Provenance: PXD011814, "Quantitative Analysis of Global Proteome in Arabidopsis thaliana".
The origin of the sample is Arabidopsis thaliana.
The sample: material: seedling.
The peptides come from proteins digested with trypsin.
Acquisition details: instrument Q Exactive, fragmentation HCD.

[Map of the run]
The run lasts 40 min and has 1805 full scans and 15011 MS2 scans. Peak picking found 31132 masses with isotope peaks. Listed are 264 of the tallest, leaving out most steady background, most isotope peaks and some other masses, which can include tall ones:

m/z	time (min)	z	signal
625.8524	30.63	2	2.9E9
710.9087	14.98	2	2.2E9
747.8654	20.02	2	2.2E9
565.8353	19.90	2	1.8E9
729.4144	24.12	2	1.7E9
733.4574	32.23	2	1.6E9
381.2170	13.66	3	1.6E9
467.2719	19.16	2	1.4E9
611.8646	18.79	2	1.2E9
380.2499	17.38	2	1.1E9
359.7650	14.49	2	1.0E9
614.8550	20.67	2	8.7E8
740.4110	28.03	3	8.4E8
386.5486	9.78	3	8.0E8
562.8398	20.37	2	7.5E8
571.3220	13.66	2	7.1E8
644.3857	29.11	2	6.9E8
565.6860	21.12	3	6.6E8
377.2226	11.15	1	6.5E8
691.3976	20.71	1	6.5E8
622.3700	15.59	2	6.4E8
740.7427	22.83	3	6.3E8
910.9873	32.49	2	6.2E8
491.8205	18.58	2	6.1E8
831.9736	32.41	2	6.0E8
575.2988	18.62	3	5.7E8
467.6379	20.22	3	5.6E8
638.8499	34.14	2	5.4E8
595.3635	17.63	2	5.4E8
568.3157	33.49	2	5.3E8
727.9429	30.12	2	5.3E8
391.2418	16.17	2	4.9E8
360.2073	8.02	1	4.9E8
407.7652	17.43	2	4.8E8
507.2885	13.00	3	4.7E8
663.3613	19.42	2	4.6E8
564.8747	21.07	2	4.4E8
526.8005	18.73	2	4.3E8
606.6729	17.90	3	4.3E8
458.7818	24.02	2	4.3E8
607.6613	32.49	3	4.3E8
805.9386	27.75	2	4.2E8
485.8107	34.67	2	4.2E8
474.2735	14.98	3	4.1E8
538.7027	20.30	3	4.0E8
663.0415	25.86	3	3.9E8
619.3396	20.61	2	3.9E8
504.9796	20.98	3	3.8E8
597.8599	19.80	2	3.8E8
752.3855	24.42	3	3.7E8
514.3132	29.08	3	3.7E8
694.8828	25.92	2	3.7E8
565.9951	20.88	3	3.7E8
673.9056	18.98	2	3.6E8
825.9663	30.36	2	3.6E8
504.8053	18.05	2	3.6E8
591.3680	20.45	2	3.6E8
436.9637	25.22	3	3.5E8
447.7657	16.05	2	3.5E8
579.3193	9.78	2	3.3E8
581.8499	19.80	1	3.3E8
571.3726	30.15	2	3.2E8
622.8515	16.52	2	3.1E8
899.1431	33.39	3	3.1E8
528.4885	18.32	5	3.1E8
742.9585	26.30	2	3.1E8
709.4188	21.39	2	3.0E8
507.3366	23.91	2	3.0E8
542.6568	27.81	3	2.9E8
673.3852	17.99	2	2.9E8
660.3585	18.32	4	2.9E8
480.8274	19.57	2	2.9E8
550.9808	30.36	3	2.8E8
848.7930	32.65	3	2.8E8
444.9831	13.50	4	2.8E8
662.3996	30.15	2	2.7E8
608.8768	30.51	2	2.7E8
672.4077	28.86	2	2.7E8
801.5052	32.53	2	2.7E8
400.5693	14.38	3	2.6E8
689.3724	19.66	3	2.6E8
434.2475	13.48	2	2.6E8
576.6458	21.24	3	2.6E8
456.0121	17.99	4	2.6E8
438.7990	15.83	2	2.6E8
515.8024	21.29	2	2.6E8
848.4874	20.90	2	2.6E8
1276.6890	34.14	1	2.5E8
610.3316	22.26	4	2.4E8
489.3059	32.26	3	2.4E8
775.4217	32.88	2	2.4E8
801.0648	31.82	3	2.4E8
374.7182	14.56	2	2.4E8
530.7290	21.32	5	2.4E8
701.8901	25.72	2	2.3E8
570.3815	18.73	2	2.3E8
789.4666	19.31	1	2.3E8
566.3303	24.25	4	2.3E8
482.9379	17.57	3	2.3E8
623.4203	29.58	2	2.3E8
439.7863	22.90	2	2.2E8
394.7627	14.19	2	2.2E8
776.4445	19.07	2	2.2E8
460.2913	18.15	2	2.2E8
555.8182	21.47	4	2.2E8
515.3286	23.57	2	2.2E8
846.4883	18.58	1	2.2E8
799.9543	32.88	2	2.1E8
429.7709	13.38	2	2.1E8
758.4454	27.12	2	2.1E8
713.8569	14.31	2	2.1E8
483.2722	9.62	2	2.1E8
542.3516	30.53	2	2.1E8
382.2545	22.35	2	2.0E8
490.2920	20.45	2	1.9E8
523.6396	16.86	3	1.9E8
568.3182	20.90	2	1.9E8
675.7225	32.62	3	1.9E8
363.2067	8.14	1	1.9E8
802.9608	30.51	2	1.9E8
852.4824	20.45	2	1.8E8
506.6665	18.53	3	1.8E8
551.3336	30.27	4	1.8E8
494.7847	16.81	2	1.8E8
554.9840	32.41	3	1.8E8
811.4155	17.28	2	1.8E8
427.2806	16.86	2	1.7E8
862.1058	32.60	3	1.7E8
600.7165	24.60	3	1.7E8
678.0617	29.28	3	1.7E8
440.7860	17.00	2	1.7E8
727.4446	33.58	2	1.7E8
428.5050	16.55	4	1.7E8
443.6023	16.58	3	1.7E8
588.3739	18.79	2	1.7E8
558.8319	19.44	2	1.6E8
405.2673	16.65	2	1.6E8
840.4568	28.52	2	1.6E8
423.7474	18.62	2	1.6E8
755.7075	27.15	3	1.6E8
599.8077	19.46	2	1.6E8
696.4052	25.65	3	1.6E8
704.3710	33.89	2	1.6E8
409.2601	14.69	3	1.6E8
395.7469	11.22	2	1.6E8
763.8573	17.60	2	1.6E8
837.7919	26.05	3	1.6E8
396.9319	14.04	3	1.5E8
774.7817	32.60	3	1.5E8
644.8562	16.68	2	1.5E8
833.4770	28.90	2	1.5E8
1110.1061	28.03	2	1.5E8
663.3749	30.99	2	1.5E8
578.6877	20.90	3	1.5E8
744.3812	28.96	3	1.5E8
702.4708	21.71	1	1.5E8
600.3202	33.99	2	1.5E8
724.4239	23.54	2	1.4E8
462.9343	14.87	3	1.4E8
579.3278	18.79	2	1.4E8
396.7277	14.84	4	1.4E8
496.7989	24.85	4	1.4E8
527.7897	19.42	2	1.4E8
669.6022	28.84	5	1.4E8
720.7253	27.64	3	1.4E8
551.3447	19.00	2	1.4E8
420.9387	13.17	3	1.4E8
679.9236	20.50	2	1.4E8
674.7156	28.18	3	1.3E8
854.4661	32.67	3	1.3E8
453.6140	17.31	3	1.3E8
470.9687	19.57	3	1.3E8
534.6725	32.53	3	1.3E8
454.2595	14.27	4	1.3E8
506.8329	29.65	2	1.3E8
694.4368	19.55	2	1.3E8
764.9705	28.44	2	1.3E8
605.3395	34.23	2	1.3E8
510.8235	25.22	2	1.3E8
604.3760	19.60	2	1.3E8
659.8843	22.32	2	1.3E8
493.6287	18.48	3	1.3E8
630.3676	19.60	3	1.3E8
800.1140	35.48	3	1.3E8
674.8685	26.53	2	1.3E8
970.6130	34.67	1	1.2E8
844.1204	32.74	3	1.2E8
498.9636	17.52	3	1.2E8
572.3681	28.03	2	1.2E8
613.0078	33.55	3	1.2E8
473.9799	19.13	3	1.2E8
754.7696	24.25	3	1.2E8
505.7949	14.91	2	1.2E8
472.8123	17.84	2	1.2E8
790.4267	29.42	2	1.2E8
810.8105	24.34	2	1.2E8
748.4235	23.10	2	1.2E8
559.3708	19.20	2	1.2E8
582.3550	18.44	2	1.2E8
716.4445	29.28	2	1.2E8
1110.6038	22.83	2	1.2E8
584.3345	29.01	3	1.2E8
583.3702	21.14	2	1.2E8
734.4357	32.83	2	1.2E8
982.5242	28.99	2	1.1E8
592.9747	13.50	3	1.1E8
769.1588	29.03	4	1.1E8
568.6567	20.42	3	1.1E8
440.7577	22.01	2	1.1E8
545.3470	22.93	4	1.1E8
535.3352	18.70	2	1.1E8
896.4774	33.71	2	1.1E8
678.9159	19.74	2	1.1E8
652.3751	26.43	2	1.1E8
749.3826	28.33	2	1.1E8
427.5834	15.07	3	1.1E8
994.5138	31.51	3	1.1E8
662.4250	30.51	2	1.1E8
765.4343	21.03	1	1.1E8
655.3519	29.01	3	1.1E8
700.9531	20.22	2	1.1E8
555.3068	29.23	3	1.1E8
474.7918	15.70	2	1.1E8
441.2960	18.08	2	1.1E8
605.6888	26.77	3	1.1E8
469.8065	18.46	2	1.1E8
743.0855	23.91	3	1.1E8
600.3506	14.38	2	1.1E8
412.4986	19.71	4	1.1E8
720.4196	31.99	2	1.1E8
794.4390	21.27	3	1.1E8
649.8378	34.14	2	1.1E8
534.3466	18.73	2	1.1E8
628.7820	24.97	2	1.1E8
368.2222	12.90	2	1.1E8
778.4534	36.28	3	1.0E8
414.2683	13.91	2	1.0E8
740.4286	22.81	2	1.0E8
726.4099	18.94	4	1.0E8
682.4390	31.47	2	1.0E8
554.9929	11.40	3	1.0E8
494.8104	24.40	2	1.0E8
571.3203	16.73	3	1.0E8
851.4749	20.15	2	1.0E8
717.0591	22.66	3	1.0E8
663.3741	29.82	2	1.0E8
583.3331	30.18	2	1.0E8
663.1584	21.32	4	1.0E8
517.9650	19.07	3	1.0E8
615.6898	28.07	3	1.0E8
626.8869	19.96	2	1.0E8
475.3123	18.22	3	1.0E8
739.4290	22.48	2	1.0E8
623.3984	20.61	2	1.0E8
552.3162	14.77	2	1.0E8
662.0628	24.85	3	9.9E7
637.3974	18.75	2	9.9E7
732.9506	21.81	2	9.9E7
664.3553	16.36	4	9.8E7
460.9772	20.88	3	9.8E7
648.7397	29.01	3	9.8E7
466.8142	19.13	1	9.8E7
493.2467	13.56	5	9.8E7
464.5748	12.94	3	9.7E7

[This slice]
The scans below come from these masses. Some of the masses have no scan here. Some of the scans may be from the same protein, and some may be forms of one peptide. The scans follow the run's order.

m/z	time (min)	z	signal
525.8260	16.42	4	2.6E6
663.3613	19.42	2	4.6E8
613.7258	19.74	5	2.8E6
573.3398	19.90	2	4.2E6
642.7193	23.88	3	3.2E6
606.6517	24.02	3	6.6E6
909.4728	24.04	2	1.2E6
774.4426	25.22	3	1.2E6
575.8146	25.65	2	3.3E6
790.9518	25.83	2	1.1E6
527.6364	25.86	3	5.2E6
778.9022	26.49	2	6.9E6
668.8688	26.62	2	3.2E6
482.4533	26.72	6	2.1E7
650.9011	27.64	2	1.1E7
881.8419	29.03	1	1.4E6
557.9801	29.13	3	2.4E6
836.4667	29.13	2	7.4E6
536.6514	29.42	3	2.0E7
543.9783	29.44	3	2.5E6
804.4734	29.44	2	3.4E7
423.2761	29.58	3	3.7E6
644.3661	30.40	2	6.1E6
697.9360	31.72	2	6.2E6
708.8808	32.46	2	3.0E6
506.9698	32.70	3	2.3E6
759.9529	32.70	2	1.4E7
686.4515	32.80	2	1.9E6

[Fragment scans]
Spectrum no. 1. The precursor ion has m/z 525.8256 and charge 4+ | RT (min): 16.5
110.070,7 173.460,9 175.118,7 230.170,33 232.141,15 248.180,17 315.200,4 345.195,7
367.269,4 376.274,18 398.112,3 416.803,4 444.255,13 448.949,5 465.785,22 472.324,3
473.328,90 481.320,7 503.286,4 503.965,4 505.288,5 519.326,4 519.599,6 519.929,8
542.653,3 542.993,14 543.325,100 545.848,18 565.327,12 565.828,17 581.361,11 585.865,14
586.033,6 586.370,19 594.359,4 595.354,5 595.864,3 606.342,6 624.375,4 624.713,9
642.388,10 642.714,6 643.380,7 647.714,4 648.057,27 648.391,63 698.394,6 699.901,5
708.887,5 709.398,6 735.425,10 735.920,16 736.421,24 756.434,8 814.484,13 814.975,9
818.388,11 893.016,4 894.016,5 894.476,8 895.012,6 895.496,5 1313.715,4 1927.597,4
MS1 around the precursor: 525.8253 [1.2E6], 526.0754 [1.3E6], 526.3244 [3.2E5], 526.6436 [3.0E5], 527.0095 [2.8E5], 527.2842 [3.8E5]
What each peak is: b9^3 (543.325); y2 (473.328); tag ion (230.170); b4^2 (465.785); y7^2+i (586.370); y1 (376.274); y7^2 (585.865); b9^2 (814.484); y5 (756.434); b1 (345.195); y8^2 (643.380); y10^3 (586.033); b6^3 (448.949)
Sequence: (tmt)-DLK(tmt)DGK(tmt)PADPK(tmt) (confident, 99%)
From: Clathrin light chain 1 (At2g20760, Q9SKU1)

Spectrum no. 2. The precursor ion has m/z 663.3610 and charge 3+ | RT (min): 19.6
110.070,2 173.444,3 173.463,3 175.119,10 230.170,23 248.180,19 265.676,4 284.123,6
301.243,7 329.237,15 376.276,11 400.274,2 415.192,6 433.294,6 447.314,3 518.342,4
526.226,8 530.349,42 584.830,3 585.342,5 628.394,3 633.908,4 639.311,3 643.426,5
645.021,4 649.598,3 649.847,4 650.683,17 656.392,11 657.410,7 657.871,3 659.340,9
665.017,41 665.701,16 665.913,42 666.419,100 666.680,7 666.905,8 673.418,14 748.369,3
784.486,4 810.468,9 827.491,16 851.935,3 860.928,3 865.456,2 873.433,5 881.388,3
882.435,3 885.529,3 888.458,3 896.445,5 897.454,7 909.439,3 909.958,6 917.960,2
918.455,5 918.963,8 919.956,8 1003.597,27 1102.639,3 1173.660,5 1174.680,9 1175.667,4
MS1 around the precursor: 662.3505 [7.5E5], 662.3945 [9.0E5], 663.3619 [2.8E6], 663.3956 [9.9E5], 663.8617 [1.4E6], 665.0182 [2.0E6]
What each peak is: -
Sequence: unknown

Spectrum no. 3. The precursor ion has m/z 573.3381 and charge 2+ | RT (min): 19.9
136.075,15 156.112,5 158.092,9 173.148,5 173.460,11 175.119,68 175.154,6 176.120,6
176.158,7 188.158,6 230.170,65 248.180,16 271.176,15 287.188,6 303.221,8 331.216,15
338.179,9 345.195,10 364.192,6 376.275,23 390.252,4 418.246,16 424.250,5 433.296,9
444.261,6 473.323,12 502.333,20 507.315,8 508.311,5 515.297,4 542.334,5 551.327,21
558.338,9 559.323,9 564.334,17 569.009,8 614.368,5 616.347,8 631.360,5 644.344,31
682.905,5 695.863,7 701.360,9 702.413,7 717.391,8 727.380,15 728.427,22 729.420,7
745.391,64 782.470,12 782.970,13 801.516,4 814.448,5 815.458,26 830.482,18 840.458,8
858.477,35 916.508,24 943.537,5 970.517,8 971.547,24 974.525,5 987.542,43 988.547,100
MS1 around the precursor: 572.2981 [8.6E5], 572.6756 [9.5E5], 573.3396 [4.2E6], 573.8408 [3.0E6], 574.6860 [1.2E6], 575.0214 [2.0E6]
What each peak is: y1 (175.119); tag ion (230.170); b5 (745.391); b6 (858.477); b4 (644.344); y7 (815.458); b7 (971.547); y6 (728.427); y4 (502.333); a6 (830.482); parent-18^2 (564.334); b2 (418.246); y2-17 (271.176); b5-18 (727.380); b1 (331.216); y1-17 (158.092); a1 (303.221); b6-18 (840.458); a4 (616.347); a5 (717.391); y1+i (176.120); a2 (390.252); b3 (515.297)
Sequence: (tmt)-TSPETILR (confident, 99%)
From: Outer envelope protein 80, chloroplastic (OEP80, Q9C5J8)

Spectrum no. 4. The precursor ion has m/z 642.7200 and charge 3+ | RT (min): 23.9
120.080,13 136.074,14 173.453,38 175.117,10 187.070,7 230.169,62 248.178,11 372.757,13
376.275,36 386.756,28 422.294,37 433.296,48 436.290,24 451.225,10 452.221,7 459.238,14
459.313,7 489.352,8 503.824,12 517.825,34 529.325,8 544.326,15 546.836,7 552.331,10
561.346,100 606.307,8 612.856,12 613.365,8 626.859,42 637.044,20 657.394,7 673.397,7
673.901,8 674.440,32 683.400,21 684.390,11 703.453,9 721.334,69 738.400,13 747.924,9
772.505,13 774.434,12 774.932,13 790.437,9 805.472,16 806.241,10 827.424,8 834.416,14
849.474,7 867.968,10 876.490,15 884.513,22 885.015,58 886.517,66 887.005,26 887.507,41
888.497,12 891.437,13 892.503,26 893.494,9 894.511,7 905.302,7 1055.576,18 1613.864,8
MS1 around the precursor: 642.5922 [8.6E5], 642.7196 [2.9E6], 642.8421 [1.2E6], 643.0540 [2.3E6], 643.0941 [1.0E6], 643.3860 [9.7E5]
What each peak is: y3 (561.346); tag ion (230.169); y2 (433.296); b7^2 (626.859); y1 (376.275); b5^2 (517.825); y4 (674.440); b3^2 (386.756); y6 (892.503); b4^2 (436.290); b8^2 (683.400); parent-17^3 (637.044); y7 (1055.576); y5 (805.472); y3-17 (544.326); imm Y (136.074); b3 (772.505); b6-18^2 (552.331)
Sequence: (tmt)-K(tmt)GQVYSMLQGK(tmt) (confident, 99%)
From: Outer envelope protein 80, chloroplastic (OEP80, Q9C5J8)

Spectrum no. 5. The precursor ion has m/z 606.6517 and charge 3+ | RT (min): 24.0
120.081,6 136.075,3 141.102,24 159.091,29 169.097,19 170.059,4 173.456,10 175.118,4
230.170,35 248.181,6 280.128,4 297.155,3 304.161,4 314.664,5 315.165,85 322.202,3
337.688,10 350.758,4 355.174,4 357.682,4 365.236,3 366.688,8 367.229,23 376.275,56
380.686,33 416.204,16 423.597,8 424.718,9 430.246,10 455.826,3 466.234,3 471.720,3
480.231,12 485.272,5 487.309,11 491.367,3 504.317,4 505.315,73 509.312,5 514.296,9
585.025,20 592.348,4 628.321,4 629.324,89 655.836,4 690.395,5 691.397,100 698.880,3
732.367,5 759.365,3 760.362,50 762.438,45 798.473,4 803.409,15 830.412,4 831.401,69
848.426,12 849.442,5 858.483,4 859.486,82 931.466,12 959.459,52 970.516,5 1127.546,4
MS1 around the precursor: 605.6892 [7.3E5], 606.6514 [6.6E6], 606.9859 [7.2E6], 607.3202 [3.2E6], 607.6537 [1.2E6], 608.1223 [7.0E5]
What each peak is: y3 (691.397); b3 (629.324); b3^2 (315.165); y5 (859.486); y2 (505.315); b5 (831.401); y1 (376.275); b6 (959.459); b4 (760.362); y4 (762.438); tag ion (230.170); b4^2 (380.686); imm W (159.091); int PA-28 (141.102); b1 (367.229); int PA (169.097); b5^2 (416.204); a5 (803.409); b6^2 (480.231); a6 (931.466); y2-18 (487.309); y5^2 (430.246); y3-17^2 (337.688); b2 (514.296); imm F (120.081); y6-17 (970.516); a4 (732.367); y6-18^2 (485.272); b8 (1127.546); int PAW (355.174); int AQP (297.155); b6-17^2 (471.720)
Sequence: (tmt)-HFDMAQPAWEK(tmt) (confident, 99%)
From: Expansin-A11 (EXPA11, Q9LNU3)

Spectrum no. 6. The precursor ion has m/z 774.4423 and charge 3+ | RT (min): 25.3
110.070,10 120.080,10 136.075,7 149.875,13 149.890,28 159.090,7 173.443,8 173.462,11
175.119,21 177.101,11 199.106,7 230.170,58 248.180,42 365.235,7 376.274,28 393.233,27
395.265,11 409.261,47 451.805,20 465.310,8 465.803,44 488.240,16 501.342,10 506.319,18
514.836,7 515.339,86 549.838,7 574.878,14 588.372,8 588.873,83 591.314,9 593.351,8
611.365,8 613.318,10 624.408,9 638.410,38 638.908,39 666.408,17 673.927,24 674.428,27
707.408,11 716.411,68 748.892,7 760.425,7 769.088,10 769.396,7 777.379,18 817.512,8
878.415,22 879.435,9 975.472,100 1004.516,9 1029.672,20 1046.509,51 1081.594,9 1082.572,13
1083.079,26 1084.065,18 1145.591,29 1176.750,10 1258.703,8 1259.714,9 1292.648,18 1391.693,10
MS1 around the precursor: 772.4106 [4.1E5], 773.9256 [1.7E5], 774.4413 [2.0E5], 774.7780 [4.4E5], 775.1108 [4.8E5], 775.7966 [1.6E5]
What each peak is: y9 (975.472); b5^2 (515.339); b6^2 (588.873); tag ion (230.170); y10 (1046.509); b3^2 (409.261); b4^2 (465.803); b7^2+i (638.908); b7^2 (638.410); y11 (1145.591); b8^2+i (674.428); b8^2 (673.927); y8 (878.415); y1 (175.119); b5 (1029.672); y12 (1292.648); y7 (777.379); y9^2 (488.240); b6 (1176.750); imm F (120.080); y13 (1391.693); y5 (591.314); b3 (817.512); int PT (199.106)
Sequence: (tmt)-K(tmt)TEIVFVAPTGEEISSR (confident, 99%)
From: Methyl-CpG-binding domain-containing protein 10 (MBD10, Q9XI36)

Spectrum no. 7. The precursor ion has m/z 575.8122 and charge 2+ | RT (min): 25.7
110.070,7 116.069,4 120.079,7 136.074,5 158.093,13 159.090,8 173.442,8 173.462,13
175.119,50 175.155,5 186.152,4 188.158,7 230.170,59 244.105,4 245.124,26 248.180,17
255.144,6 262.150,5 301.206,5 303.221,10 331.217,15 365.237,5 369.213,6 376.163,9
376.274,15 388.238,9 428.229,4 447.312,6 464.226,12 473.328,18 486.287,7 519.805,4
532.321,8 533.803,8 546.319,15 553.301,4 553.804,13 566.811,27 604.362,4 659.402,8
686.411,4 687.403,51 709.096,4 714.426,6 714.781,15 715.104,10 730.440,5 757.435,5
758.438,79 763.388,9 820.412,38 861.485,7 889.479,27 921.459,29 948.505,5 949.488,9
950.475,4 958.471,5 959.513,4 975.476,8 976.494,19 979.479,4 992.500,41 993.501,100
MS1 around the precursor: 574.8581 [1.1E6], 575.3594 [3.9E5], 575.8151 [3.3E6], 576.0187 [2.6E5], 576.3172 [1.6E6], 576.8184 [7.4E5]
What each peak is: b5 (758.438); tag ion (230.170); b4 (687.403); y1 (175.119); y7 (820.412); parent-18^2 (566.811); b6 (889.479); y2-17 (245.124); a3 (546.319); b1 (331.217); y1-17 (158.093); y4 (464.226); a1 (303.221); y6 (763.388); b2 (388.238); y3-17 (376.163); a4 (659.402); imm W (159.090); a6 (861.485); y2 (262.150); a5 (730.440); int GW (244.105); int GWLA (428.229)
Sequence: (tmt)-TGWLAMSR (likely, 65%)
From: Expansin-A11 (EXPA11, Q9LNU3), if the peptide is right

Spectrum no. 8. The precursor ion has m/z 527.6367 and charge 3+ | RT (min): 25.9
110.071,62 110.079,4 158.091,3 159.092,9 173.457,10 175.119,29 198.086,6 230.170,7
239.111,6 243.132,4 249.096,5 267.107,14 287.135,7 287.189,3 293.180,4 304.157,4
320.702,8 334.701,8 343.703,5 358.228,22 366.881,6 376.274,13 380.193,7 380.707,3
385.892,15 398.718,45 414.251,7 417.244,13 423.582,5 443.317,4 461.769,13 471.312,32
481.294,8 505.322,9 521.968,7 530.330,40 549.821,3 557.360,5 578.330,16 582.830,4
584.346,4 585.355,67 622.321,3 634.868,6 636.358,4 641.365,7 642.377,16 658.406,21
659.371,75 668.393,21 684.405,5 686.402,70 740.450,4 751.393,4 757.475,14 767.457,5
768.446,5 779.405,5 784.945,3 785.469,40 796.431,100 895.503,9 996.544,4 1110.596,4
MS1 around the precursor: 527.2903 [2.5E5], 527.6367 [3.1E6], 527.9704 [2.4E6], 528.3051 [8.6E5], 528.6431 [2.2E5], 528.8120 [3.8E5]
What each peak is: y6 (796.431); y5 (659.371); b5 (686.402); b4 (585.355); imm H (110.071); y6^2 (398.718); b6 (785.469); y4 (530.330); b3 (471.312); y1 (175.119); b2 (358.228); b5-18 (668.393); a5 (658.406); int HE (267.107); a6 (757.475); y3 (417.244); b7^2 (461.769); y7 (895.503); int HEI (380.193); y5-18 (641.365); tag ion (230.170); y2-17 (287.135); int HE-28 (239.111); y6-17 (779.405); b6-17 (768.446); b6-18 (767.457); int HE-18 (249.096); a4 (557.360); y8 (996.544); int EI (243.132); a3 (443.317); y2 (304.157); y9 (1110.596); b9^2 (582.830); y1-17 (158.091); b1 (287.189)
Sequence: (tmt)-GALNTVHEILER (confident, 99%)
From: ATP phosphoribosyltransferase 1, chloroplastic (HISN1A, Q9S762)

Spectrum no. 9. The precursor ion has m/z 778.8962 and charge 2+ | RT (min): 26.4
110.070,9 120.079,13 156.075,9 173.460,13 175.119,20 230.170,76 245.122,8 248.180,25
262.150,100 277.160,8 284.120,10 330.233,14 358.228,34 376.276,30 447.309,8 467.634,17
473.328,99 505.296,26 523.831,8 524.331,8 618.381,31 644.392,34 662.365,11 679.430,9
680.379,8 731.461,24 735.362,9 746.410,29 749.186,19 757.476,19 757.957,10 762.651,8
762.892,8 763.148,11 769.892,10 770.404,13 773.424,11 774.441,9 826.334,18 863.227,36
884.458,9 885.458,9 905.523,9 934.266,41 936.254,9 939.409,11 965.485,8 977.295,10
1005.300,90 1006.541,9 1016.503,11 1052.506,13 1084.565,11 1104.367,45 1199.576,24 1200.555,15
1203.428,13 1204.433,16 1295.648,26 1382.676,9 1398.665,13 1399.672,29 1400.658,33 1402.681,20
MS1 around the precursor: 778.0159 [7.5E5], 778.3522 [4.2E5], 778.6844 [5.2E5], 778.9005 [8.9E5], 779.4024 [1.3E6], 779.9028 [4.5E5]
What each peak is: y2 (262.150); tag ion (230.170); b1 (358.228); b3 (618.381); b2 (505.296); b10 (1295.648); y11 (1199.576); b4 (731.461); y1 (175.119); y8 (826.334); a1 (330.233); imm F (120.079); y10 (1052.506); y9 (939.409); parent-18^2 (769.892); b11 (1382.676); b6 (905.523); y2-17 (245.122)
Sequence: (tmt)-QFLISSMSGDSR (probable, 90%)
From: Sister chromatid cohesion protein PDS5 homolog A (PDS5A, B6EUB3)

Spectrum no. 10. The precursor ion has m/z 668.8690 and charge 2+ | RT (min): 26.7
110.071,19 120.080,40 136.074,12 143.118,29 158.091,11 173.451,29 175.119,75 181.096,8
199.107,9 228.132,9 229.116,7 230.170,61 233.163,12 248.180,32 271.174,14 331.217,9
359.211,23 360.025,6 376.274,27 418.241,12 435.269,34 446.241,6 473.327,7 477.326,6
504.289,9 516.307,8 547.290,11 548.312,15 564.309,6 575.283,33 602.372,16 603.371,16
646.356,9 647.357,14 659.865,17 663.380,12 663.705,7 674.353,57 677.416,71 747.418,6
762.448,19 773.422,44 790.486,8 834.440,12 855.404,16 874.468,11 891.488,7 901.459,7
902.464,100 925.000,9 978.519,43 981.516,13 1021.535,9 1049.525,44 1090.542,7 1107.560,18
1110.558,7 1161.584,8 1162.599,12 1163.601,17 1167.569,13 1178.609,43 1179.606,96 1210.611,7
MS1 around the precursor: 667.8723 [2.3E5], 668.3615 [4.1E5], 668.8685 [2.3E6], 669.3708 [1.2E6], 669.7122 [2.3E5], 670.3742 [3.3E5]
What each peak is: b6 (902.464); y1 (175.119); tag ion (230.170); b4 (674.353); b7 (1049.525); b5 (773.422); y8 (978.519); imm F (120.080); y3 (435.269); b3 (575.283); b1 (359.211); y6 (762.448); parent-18^2 (659.865); y2-17 (271.174); y3-17 (418.241); y5 (663.380); y7-17 (874.468); a3 (547.290); y1-17 (158.091); y5-17 (646.356); a7 (1021.535); a1 (331.217); y7 (891.488); int EV (229.116); y4 (564.309); b2 (446.241)
Sequence: (tmt)-ESEVVEFIR (confident, 99%)
From: Sister chromatid cohesion protein PDS5 homolog A (PDS5A, B6EUB3)

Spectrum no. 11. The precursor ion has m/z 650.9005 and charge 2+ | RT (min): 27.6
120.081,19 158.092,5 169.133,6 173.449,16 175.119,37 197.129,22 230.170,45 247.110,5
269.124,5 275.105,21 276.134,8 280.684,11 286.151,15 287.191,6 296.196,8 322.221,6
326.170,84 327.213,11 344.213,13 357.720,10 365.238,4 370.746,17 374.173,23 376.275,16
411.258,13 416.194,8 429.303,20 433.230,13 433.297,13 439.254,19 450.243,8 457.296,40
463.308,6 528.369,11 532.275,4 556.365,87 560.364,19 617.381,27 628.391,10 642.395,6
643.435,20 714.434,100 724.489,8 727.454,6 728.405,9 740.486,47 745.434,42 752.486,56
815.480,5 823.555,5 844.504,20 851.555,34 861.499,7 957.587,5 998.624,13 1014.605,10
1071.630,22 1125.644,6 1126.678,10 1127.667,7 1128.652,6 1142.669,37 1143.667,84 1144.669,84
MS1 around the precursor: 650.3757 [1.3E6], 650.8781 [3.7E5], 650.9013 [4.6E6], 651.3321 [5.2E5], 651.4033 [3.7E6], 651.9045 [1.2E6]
What each peak is: b4 (556.365); b6 (752.486); tag ion (230.170); y6 (745.434); b3 (457.296); y1 (175.119); b7 (851.555); a3 (429.303); y7 (844.504); imm F (120.081); y2-17 (286.151); b8 (998.624); b2 (344.213); a4 (528.369); y9 (1014.605); b9 (1126.678); y6-17 (728.405); int VPV (296.196); y3 (450.243); a6 (724.489); b1 (287.191); y8 (957.587); a7 (823.555); y1-17 (158.092)
Sequence: (tmt)-GGIVPVVFQR (confident, 99%)
From: Expansin-A11 (EXPA11, Q9LNU3)

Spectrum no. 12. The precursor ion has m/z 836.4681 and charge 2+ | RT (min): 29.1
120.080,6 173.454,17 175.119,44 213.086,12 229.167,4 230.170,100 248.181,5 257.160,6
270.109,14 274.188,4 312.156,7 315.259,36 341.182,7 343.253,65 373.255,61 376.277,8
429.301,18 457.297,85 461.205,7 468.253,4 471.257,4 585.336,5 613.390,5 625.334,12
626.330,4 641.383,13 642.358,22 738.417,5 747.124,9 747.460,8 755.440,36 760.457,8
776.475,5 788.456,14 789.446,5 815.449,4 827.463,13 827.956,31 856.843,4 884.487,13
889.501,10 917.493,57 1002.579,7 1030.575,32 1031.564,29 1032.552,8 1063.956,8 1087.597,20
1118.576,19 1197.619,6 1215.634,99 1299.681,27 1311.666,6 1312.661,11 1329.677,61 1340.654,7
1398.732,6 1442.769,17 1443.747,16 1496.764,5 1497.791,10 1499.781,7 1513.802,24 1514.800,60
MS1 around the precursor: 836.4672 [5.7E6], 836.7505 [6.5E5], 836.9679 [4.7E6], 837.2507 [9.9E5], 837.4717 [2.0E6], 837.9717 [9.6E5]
What each peak is: tag ion (230.170); y11 (1215.634); b2 (457.297); b1 (343.253); y3 (373.255); y12 (1329.677); b6 (917.493); y1 (175.119); y7 (755.440); a1 (315.259); b7 (1030.575); parent-17^2 (827.956); y9 (1031.564); b10 (1299.681); y6 (642.358); b8 (1087.597); y10 (1118.576); a2 (429.301); int GPD (270.109); b5 (788.456); b4 (641.383); y8 (884.487); parent-18^2 (827.463); y6-17 (625.334); int PD (213.086); y12-17 (1312.661); a6 (889.501); a5 (760.457); int PDV (312.156); int PSFE (461.205); a7 (1002.579); y2-17 (257.160); y12-18 (1311.666); imm F (120.080); y11-18 (1197.619); b11 (1398.732); y5 (585.336); a4 (613.390); y7-17 (738.417); y4-17 (471.257); y2 (274.188)
Sequence: (tmt)-LNPSFEIGPDVVR (confident, 99%)
From: Uncharacterized protein (At5g39080, A0A654G6D8)

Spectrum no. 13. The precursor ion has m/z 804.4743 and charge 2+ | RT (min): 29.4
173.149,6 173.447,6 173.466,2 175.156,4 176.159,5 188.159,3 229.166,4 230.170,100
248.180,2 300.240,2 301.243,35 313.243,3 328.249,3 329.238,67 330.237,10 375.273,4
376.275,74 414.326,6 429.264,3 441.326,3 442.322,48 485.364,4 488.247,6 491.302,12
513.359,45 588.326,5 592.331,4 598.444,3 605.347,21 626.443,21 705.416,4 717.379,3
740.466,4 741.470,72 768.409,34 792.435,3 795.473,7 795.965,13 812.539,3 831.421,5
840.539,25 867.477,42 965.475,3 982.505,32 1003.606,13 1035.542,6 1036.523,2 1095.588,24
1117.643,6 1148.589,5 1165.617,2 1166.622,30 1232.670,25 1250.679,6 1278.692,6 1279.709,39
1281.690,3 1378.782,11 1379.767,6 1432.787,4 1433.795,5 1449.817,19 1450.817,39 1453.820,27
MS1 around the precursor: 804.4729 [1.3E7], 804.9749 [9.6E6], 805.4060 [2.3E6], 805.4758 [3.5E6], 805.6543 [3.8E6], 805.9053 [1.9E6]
What each peak is: tag ion (230.170); y1 (376.275); b5 (741.470); b1 (329.238); b2 (442.322); b3 (513.359); y5 (867.477); y9 (1279.709); a1 (301.243); y4 (768.409); y6 (982.505); y8 (1166.622); b9 (1232.670); b6 (840.539); y7 (1095.588); y3 (605.347); b4 (626.443); b7 (1003.606); parent-17^2 (795.965); y2 (491.302); parent-18^2 (795.473); b8 (1117.643); a2 (414.326); a3 (485.364); a4 (598.444); y6-17 (965.475); a6 (812.539)
Sequence: (tmt)-VLALDVYNDK(tmt) (confident, 99%)
From: UDP-D-apiose/UDP-D-xylose synthase 2 (AXS2, Q9SGE0) (or a close relative)

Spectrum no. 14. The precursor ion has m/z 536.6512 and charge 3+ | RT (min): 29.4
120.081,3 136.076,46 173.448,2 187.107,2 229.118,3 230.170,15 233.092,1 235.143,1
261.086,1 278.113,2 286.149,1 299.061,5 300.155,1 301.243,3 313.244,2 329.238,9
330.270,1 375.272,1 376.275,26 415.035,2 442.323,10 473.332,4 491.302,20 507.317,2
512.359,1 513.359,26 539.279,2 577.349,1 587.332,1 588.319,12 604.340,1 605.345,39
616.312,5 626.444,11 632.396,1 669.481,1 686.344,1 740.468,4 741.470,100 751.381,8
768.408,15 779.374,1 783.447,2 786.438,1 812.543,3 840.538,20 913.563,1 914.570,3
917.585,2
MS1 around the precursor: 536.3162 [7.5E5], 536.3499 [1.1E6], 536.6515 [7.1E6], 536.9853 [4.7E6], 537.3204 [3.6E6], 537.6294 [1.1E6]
The same neutral mass as scan 13, at another charge and at about the same time. Shared peaks include scan 13's b3, b4, b5, b6, y1, y2, y3 and y4.
What each peak is: b5 (741.470); imm Y (136.076); y3 (605.345); y1 (376.275); b3 (513.359); y2 (491.302); b6 (840.538); tag ion (230.170); y4 (768.408); y3-17 (588.319); b4 (626.444); b2 (442.323); b1 (329.238); y4-17 (751.381); a1 (301.243); a6 (812.543); int LD (229.118); int YN (278.113); y3-18 (587.332); int ALD (300.155)
Sequence: (tmt)-VLALDVYNDK(tmt) (confident, 99%)
From: UDP-D-apiose/UDP-D-xylose synthase 2 (AXS2, Q9SGE0) (or a close relative)

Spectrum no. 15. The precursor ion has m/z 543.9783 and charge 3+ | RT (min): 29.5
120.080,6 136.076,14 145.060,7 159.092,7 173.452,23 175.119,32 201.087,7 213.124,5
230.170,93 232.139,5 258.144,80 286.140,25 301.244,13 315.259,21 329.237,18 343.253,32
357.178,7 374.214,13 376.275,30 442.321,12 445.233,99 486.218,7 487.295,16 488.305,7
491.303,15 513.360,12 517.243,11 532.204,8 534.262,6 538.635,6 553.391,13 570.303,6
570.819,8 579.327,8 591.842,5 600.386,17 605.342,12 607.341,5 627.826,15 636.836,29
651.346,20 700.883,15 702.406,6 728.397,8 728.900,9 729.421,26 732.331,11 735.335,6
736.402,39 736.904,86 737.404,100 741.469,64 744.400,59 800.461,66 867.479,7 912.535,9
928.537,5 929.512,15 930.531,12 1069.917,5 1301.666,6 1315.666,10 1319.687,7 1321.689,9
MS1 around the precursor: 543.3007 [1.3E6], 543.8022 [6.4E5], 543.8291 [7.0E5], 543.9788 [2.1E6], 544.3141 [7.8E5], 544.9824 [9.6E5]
What each peak is: tag ion (230.170); y1 (376.275); y9^2 (651.346); b1 (329.237); y2 (491.303); imm Y (136.076); a1 (301.244); b3 (513.360); b2 (442.321); y3 (605.342); y5 (867.479)
Sequence: (tmt)-VLALDVYNDK(tmt) plus a sodium ion in place of a proton (+21.982 Da), site not determined (possible, 40%)
From: UDP-D-apiose/UDP-D-xylose synthase 2 (AXS2, Q9SGE0) (or a close relative), if the peptide is right

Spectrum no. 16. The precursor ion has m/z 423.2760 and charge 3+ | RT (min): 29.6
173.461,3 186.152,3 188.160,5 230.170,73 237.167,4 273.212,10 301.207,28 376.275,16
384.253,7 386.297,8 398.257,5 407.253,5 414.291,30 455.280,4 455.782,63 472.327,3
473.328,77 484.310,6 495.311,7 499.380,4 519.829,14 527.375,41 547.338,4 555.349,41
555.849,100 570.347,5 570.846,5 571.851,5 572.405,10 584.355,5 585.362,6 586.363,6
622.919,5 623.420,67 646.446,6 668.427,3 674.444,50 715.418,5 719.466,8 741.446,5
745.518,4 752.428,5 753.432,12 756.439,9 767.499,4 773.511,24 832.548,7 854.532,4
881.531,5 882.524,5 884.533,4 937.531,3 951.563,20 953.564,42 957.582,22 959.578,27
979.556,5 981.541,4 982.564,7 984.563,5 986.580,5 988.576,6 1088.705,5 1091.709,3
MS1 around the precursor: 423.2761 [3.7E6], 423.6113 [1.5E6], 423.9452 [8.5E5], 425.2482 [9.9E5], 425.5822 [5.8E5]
What each peak is: tag ion (230.170); b3 (527.375); b2 (414.291); b1 (301.207); y1 (376.275); a1 (273.212); a2 (386.297); y6^2 (484.310); y4 (741.446); y5 (854.532); a3 (499.380)
Sequence: (tmt)-AILDHIK(tmt) (likely, 65%); alternatively (tmt)-AILDHLK(tmt) (unlikely, 25%)
From: Sister chromatid cohesion protein PDS5 homolog A (PDS5A, B6EUB3) (or a close relative)

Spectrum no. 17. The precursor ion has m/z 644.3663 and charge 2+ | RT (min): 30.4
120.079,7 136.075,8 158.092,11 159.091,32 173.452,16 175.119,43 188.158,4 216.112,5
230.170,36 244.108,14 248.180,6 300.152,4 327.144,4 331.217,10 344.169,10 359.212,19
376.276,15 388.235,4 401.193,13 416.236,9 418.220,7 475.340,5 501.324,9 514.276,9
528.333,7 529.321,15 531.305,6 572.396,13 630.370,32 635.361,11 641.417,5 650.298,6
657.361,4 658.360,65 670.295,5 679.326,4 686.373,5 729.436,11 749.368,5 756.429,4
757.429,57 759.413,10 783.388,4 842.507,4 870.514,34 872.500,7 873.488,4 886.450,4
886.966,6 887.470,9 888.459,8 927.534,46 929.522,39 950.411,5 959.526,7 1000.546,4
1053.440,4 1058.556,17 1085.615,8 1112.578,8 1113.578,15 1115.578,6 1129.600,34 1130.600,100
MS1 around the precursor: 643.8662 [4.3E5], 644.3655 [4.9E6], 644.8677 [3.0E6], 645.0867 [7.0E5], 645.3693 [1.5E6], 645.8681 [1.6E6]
What each peak is: b4 (658.360); b5 (757.429); b7 (927.534); y1 (175.119); y8 (929.522); tag ion (230.170); b6 (870.514); y5 (630.370); imm W (159.091); b1 (359.212); b3 (529.321); int GW (244.108); y3-17 (401.193); y1-17 (158.092); parent-18^2 (635.361); a5 (729.436); a1 (331.217); y2-17 (344.169); y6 (759.413); a3 (501.324); b2 (416.236); y4-17 (514.276); y3 (418.220); y7 (872.500); y4 (531.305); int GW-28 (216.112); int GLE (300.152); a2 (388.235)
Sequence: (tmt)-EGLEVLGWR (confident, 99%)
From: Ferredoxin-dependent glutamate synthase 2, chloroplastic (GLU2, Q9T0P4)

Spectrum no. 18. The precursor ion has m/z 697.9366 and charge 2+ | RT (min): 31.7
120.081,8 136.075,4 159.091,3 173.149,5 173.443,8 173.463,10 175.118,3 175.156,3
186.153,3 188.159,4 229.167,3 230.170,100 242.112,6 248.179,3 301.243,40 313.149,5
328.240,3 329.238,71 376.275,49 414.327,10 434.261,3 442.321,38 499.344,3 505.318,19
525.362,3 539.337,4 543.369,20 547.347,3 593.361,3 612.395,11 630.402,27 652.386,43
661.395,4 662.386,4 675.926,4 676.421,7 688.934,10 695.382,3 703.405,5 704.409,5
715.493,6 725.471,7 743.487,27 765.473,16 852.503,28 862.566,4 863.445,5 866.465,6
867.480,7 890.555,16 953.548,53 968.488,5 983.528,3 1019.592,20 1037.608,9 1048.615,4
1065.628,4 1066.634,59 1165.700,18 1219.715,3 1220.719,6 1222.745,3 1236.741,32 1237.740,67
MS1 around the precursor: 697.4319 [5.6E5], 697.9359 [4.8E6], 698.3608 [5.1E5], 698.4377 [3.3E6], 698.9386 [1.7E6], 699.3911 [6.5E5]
What each peak is: tag ion (230.170); b1 (329.238); y7 (1066.634); y6 (953.548); y1 (376.275); y3 (652.386); a1 (301.243); b2 (442.321); y5 (852.503); b5 (743.487); b4 (630.402); b3 (543.369); b7 (1019.592); y2 (505.318); y4 (765.473); b6 (890.555); b4-18 (612.395); parent-18^2 (688.934); a2 (414.327); imm F (120.081); b5-18 (725.471); a5 (715.493); y7-18 (1048.615); b3-18 (525.362)
Sequence: (tmt)-VITSIFEK(tmt) (confident, 99%)
From: Ferredoxin-dependent glutamate synthase 2, chloroplastic (GLU2, Q9T0P4)

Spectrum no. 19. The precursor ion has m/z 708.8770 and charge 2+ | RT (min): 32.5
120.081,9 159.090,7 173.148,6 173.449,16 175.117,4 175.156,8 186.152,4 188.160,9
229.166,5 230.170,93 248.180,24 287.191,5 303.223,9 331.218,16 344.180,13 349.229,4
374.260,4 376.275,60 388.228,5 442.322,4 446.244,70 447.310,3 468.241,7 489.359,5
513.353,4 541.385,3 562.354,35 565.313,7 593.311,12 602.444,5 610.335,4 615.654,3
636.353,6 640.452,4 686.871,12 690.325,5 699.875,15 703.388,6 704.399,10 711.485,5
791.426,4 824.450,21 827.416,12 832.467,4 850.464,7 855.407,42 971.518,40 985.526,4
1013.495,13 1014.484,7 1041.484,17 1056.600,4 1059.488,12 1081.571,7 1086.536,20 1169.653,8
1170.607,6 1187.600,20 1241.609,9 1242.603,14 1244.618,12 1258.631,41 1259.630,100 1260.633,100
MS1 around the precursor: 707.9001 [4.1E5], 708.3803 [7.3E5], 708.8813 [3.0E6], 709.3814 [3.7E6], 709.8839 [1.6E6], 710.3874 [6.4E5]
What each peak is: tag ion (230.170); b2 (446.244); y1 (376.275); b5 (855.407); y5 (971.518); y2 (562.354); y4 (824.450); y6 (1086.536); b6 (1041.484); b1 (331.218); parent-18^2 (699.875); a6 (1013.495); a5 (827.416); b3 (593.311); imm F (120.081); a1 (303.223); imm W (159.090); a3 (565.313); b4-18 (690.325)
Sequence: (tmt)-TDFDFWK(tmt) (probable, 90%)
From: Glucose-6-phosphate/phosphate translocator 1, chloroplastic (GPT1, Q9M5A9)

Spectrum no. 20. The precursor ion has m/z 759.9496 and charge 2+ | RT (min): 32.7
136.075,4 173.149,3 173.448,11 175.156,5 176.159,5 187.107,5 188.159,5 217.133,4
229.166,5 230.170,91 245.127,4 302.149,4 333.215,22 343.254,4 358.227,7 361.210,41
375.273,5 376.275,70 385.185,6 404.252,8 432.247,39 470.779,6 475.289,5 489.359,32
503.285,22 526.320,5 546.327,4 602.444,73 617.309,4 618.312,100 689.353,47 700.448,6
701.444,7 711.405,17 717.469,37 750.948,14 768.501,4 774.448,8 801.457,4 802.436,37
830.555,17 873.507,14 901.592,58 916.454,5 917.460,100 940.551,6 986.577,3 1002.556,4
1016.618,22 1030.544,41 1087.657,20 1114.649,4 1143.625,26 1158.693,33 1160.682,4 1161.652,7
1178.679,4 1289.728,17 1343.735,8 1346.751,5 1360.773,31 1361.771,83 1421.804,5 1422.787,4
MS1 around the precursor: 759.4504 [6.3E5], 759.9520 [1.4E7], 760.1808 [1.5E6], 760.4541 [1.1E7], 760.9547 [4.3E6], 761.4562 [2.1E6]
What each peak is: b4 (618.312); b7 (917.460); tag ion (230.170); y3 (602.444); y1 (376.275); y6 (901.592); b5 (689.353); b1 (361.210); b8 (1030.544); b2 (432.247); y4 (717.469); b6 (802.436); y9 (1158.693); y2 (489.359); b9 (1143.625); b3 (503.285); a1 (333.215); y7 (1016.618); y8 (1087.657); y5 (830.555); parent-18^2 (750.948); a2 (404.252); y4-17 (700.448); a3 (475.289); a8 (1002.556)
Sequence: (tmt)-MAADAIDLLK(tmt) (confident, 99%)
From: ATP phosphoribosyltransferase 1, chloroplastic (HISN1A, Q9S762)

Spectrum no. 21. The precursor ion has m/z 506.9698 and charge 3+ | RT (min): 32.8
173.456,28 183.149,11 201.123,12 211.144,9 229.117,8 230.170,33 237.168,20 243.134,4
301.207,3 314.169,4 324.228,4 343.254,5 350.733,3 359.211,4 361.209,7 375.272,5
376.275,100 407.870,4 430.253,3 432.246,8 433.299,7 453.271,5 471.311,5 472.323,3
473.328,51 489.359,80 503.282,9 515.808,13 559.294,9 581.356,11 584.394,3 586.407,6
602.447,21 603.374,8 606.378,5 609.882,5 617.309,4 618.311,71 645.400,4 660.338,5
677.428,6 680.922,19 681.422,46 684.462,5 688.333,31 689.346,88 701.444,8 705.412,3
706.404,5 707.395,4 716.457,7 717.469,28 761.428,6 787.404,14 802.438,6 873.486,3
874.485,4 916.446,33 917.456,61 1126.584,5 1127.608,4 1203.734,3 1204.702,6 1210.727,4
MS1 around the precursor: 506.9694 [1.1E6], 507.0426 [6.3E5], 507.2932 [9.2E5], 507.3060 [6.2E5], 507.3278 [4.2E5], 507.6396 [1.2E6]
Same neutral mass as scan 20, in a different charge state and at about the same time. The peaks in common include that scan's b4, b5, b6, b7, y1, y2, y3 and y4.
What each peak is: y1 (376.275); b5 (689.346); y2 (489.359); b4 (618.311); b7 (917.456); tag ion (230.170); y4 (717.469); y3 (602.447); int ID-28 (201.123); b3 (503.282); int ID (229.117); b2 (432.246); b1 (361.209); b6 (802.438)
Sequence: (tmt)-MAADAIDLLK(tmt) (confident, 99%)
From: ATP phosphoribosyltransferase 1, chloroplastic (HISN1A, Q9S762)
Apparently also in the isolation window: (tmt)-EAEEVEPILEALPK(tmt), 4+, precursor 507.04. Ions: b2 (430.253); y2 (473.328); b3 (559.294); y3 (586.407); b4 (688.333); b5 (787.404); b6 (916.446); b8 (1126.584)

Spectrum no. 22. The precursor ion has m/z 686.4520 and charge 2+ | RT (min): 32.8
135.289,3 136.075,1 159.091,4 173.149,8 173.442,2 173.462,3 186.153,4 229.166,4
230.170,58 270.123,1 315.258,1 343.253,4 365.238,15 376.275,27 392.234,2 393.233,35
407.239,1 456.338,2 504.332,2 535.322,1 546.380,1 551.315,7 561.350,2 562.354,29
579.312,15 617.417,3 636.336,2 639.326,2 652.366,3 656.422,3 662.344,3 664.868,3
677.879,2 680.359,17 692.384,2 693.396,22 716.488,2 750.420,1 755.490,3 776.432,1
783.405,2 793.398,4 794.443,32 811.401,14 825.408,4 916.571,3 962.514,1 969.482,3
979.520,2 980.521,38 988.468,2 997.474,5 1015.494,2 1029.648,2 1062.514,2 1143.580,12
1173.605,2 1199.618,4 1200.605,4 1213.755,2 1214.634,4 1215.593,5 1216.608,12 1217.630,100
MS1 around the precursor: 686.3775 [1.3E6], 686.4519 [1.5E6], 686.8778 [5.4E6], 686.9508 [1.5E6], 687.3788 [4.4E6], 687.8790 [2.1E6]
What each peak is: tag ion (230.170); y1 (376.275); b1 (343.253); b4 (656.422); y6 (916.571); y3 (617.417); b5 (755.490); y2 (504.332); y7 (1029.648); b2 (456.338); y4 (716.488); a1 (315.258)
Sequence: (tmt)-LLAEVLQK(tmt) (probable, 90%)
From: Transmembrane/coiled-coil protein (DUF726) (At4g36210, B3H797)

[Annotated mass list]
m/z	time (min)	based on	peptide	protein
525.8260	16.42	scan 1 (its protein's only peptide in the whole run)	(tmt)-DLK(tmt)DGK(tmt)PADPK(tmt)	At2g20760 (rests on one peptide)
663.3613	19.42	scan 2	unlabelled	-
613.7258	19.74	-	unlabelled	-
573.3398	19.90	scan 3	(tmt)-TSPETILR	OEP80
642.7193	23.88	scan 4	(tmt)-K(tmt)GQVYSMLQGK(tmt)	OEP80
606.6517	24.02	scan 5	(tmt)-HFDMAQPAWEK(tmt)	EXPA11
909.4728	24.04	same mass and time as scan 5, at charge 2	(tmt)-HFDMAQPAWEK(tmt)	EXPA11
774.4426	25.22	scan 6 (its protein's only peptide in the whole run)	(tmt)-K(tmt)TEIVFVAPTGEEISSR	MBD10 (rests on one peptide)
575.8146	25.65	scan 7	(tmt)-TGWLAMSR (uncertain)	EXPA11, if the peptide is right
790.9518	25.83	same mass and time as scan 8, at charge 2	(tmt)-GALNTVHEILER	HISN1A
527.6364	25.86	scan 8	(tmt)-GALNTVHEILER	HISN1A
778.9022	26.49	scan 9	(tmt)-QFLISSMSGDSR	PDS5A
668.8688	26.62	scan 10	(tmt)-ESEVVEFIR	PDS5A
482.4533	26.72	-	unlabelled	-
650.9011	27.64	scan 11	(tmt)-GGIVPVVFQR	EXPA11
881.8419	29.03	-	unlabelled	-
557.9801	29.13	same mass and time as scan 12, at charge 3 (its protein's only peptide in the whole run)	(tmt)-LNPSFEIGPDVVR	Uncharacterized protein (A0A654G6D8) (rests on one peptide)
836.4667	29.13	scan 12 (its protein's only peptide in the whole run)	(tmt)-LNPSFEIGPDVVR	Uncharacterized protein (A0A654G6D8) (rests on one peptide)
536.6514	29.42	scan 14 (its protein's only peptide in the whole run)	(tmt)-VLALDVYNDK(tmt)	AXS2 (or a close relative) (rests on one peptide)
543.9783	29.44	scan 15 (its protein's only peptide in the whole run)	(tmt)-VLALDVYNDK(tmt) + a sodium ion in place of a proton (+21.982 Da) (site open) (only a guess)	AXS2 (or a close relative), if the peptide is right (rests on one peptide)
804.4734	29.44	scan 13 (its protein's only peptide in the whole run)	(tmt)-VLALDVYNDK(tmt)	AXS2 (or a close relative) (rests on one peptide)
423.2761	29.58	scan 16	(tmt)-AILDHIK(tmt) (I or L uncertain)	PDS5A (or a close relative)
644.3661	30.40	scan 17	(tmt)-EGLEVLGWR	GLU2
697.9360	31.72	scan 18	(tmt)-VITSIFEK(tmt)	GLU2
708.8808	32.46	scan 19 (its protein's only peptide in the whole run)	(tmt)-TDFDFWK(tmt)	GPT1 (rests on one peptide)
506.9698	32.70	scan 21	(tmt)-MAADAIDLLK(tmt)	HISN1A
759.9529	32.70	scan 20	(tmt)-MAADAIDLLK(tmt)	HISN1A
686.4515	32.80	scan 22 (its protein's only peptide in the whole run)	(tmt)-LLAEVLQK(tmt)	Transmembrane/coiled-coil protein (DUF726) (B3H797) (rests on one peptide)

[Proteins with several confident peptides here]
- Scans 3 and 4: 2 peptides of Outer envelope protein 80, chloroplastic (OEP80, Q9C5J8). These scans cover residues 336-343 and 349-359 of its 732 residues.
- Scans 5 and 11: 2 peptides of Expansin-A11 (EXPA11, Q9LNU3). These scans cover residues 126-136 and 142-151 of its 252 residues. Scan 7 may belong here too.
- Scans 8, 20 and 21: 2 peptides of ATP phosphoribosyltransferase 1, chloroplastic (HISN1A, Q9S762). These scans cover residues 88-97 and 290-301 of its 411 residues.
- Scans 9, 10 and 16: 3 peptides of Sister chromatid cohesion protein PDS5 homolog A (PDS5A, B6EUB3). These scans cover residues 229-240, 325-331 and 764-772 of its 1605 residues. 1 of the peptides could also come from a close relative.
- Scans 17 and 18: 2 peptides of Ferredoxin-dependent glutamate synthase 2, chloroplastic (GLU2, Q9T0P4). These scans cover residues 199-215 of its 1629 residues.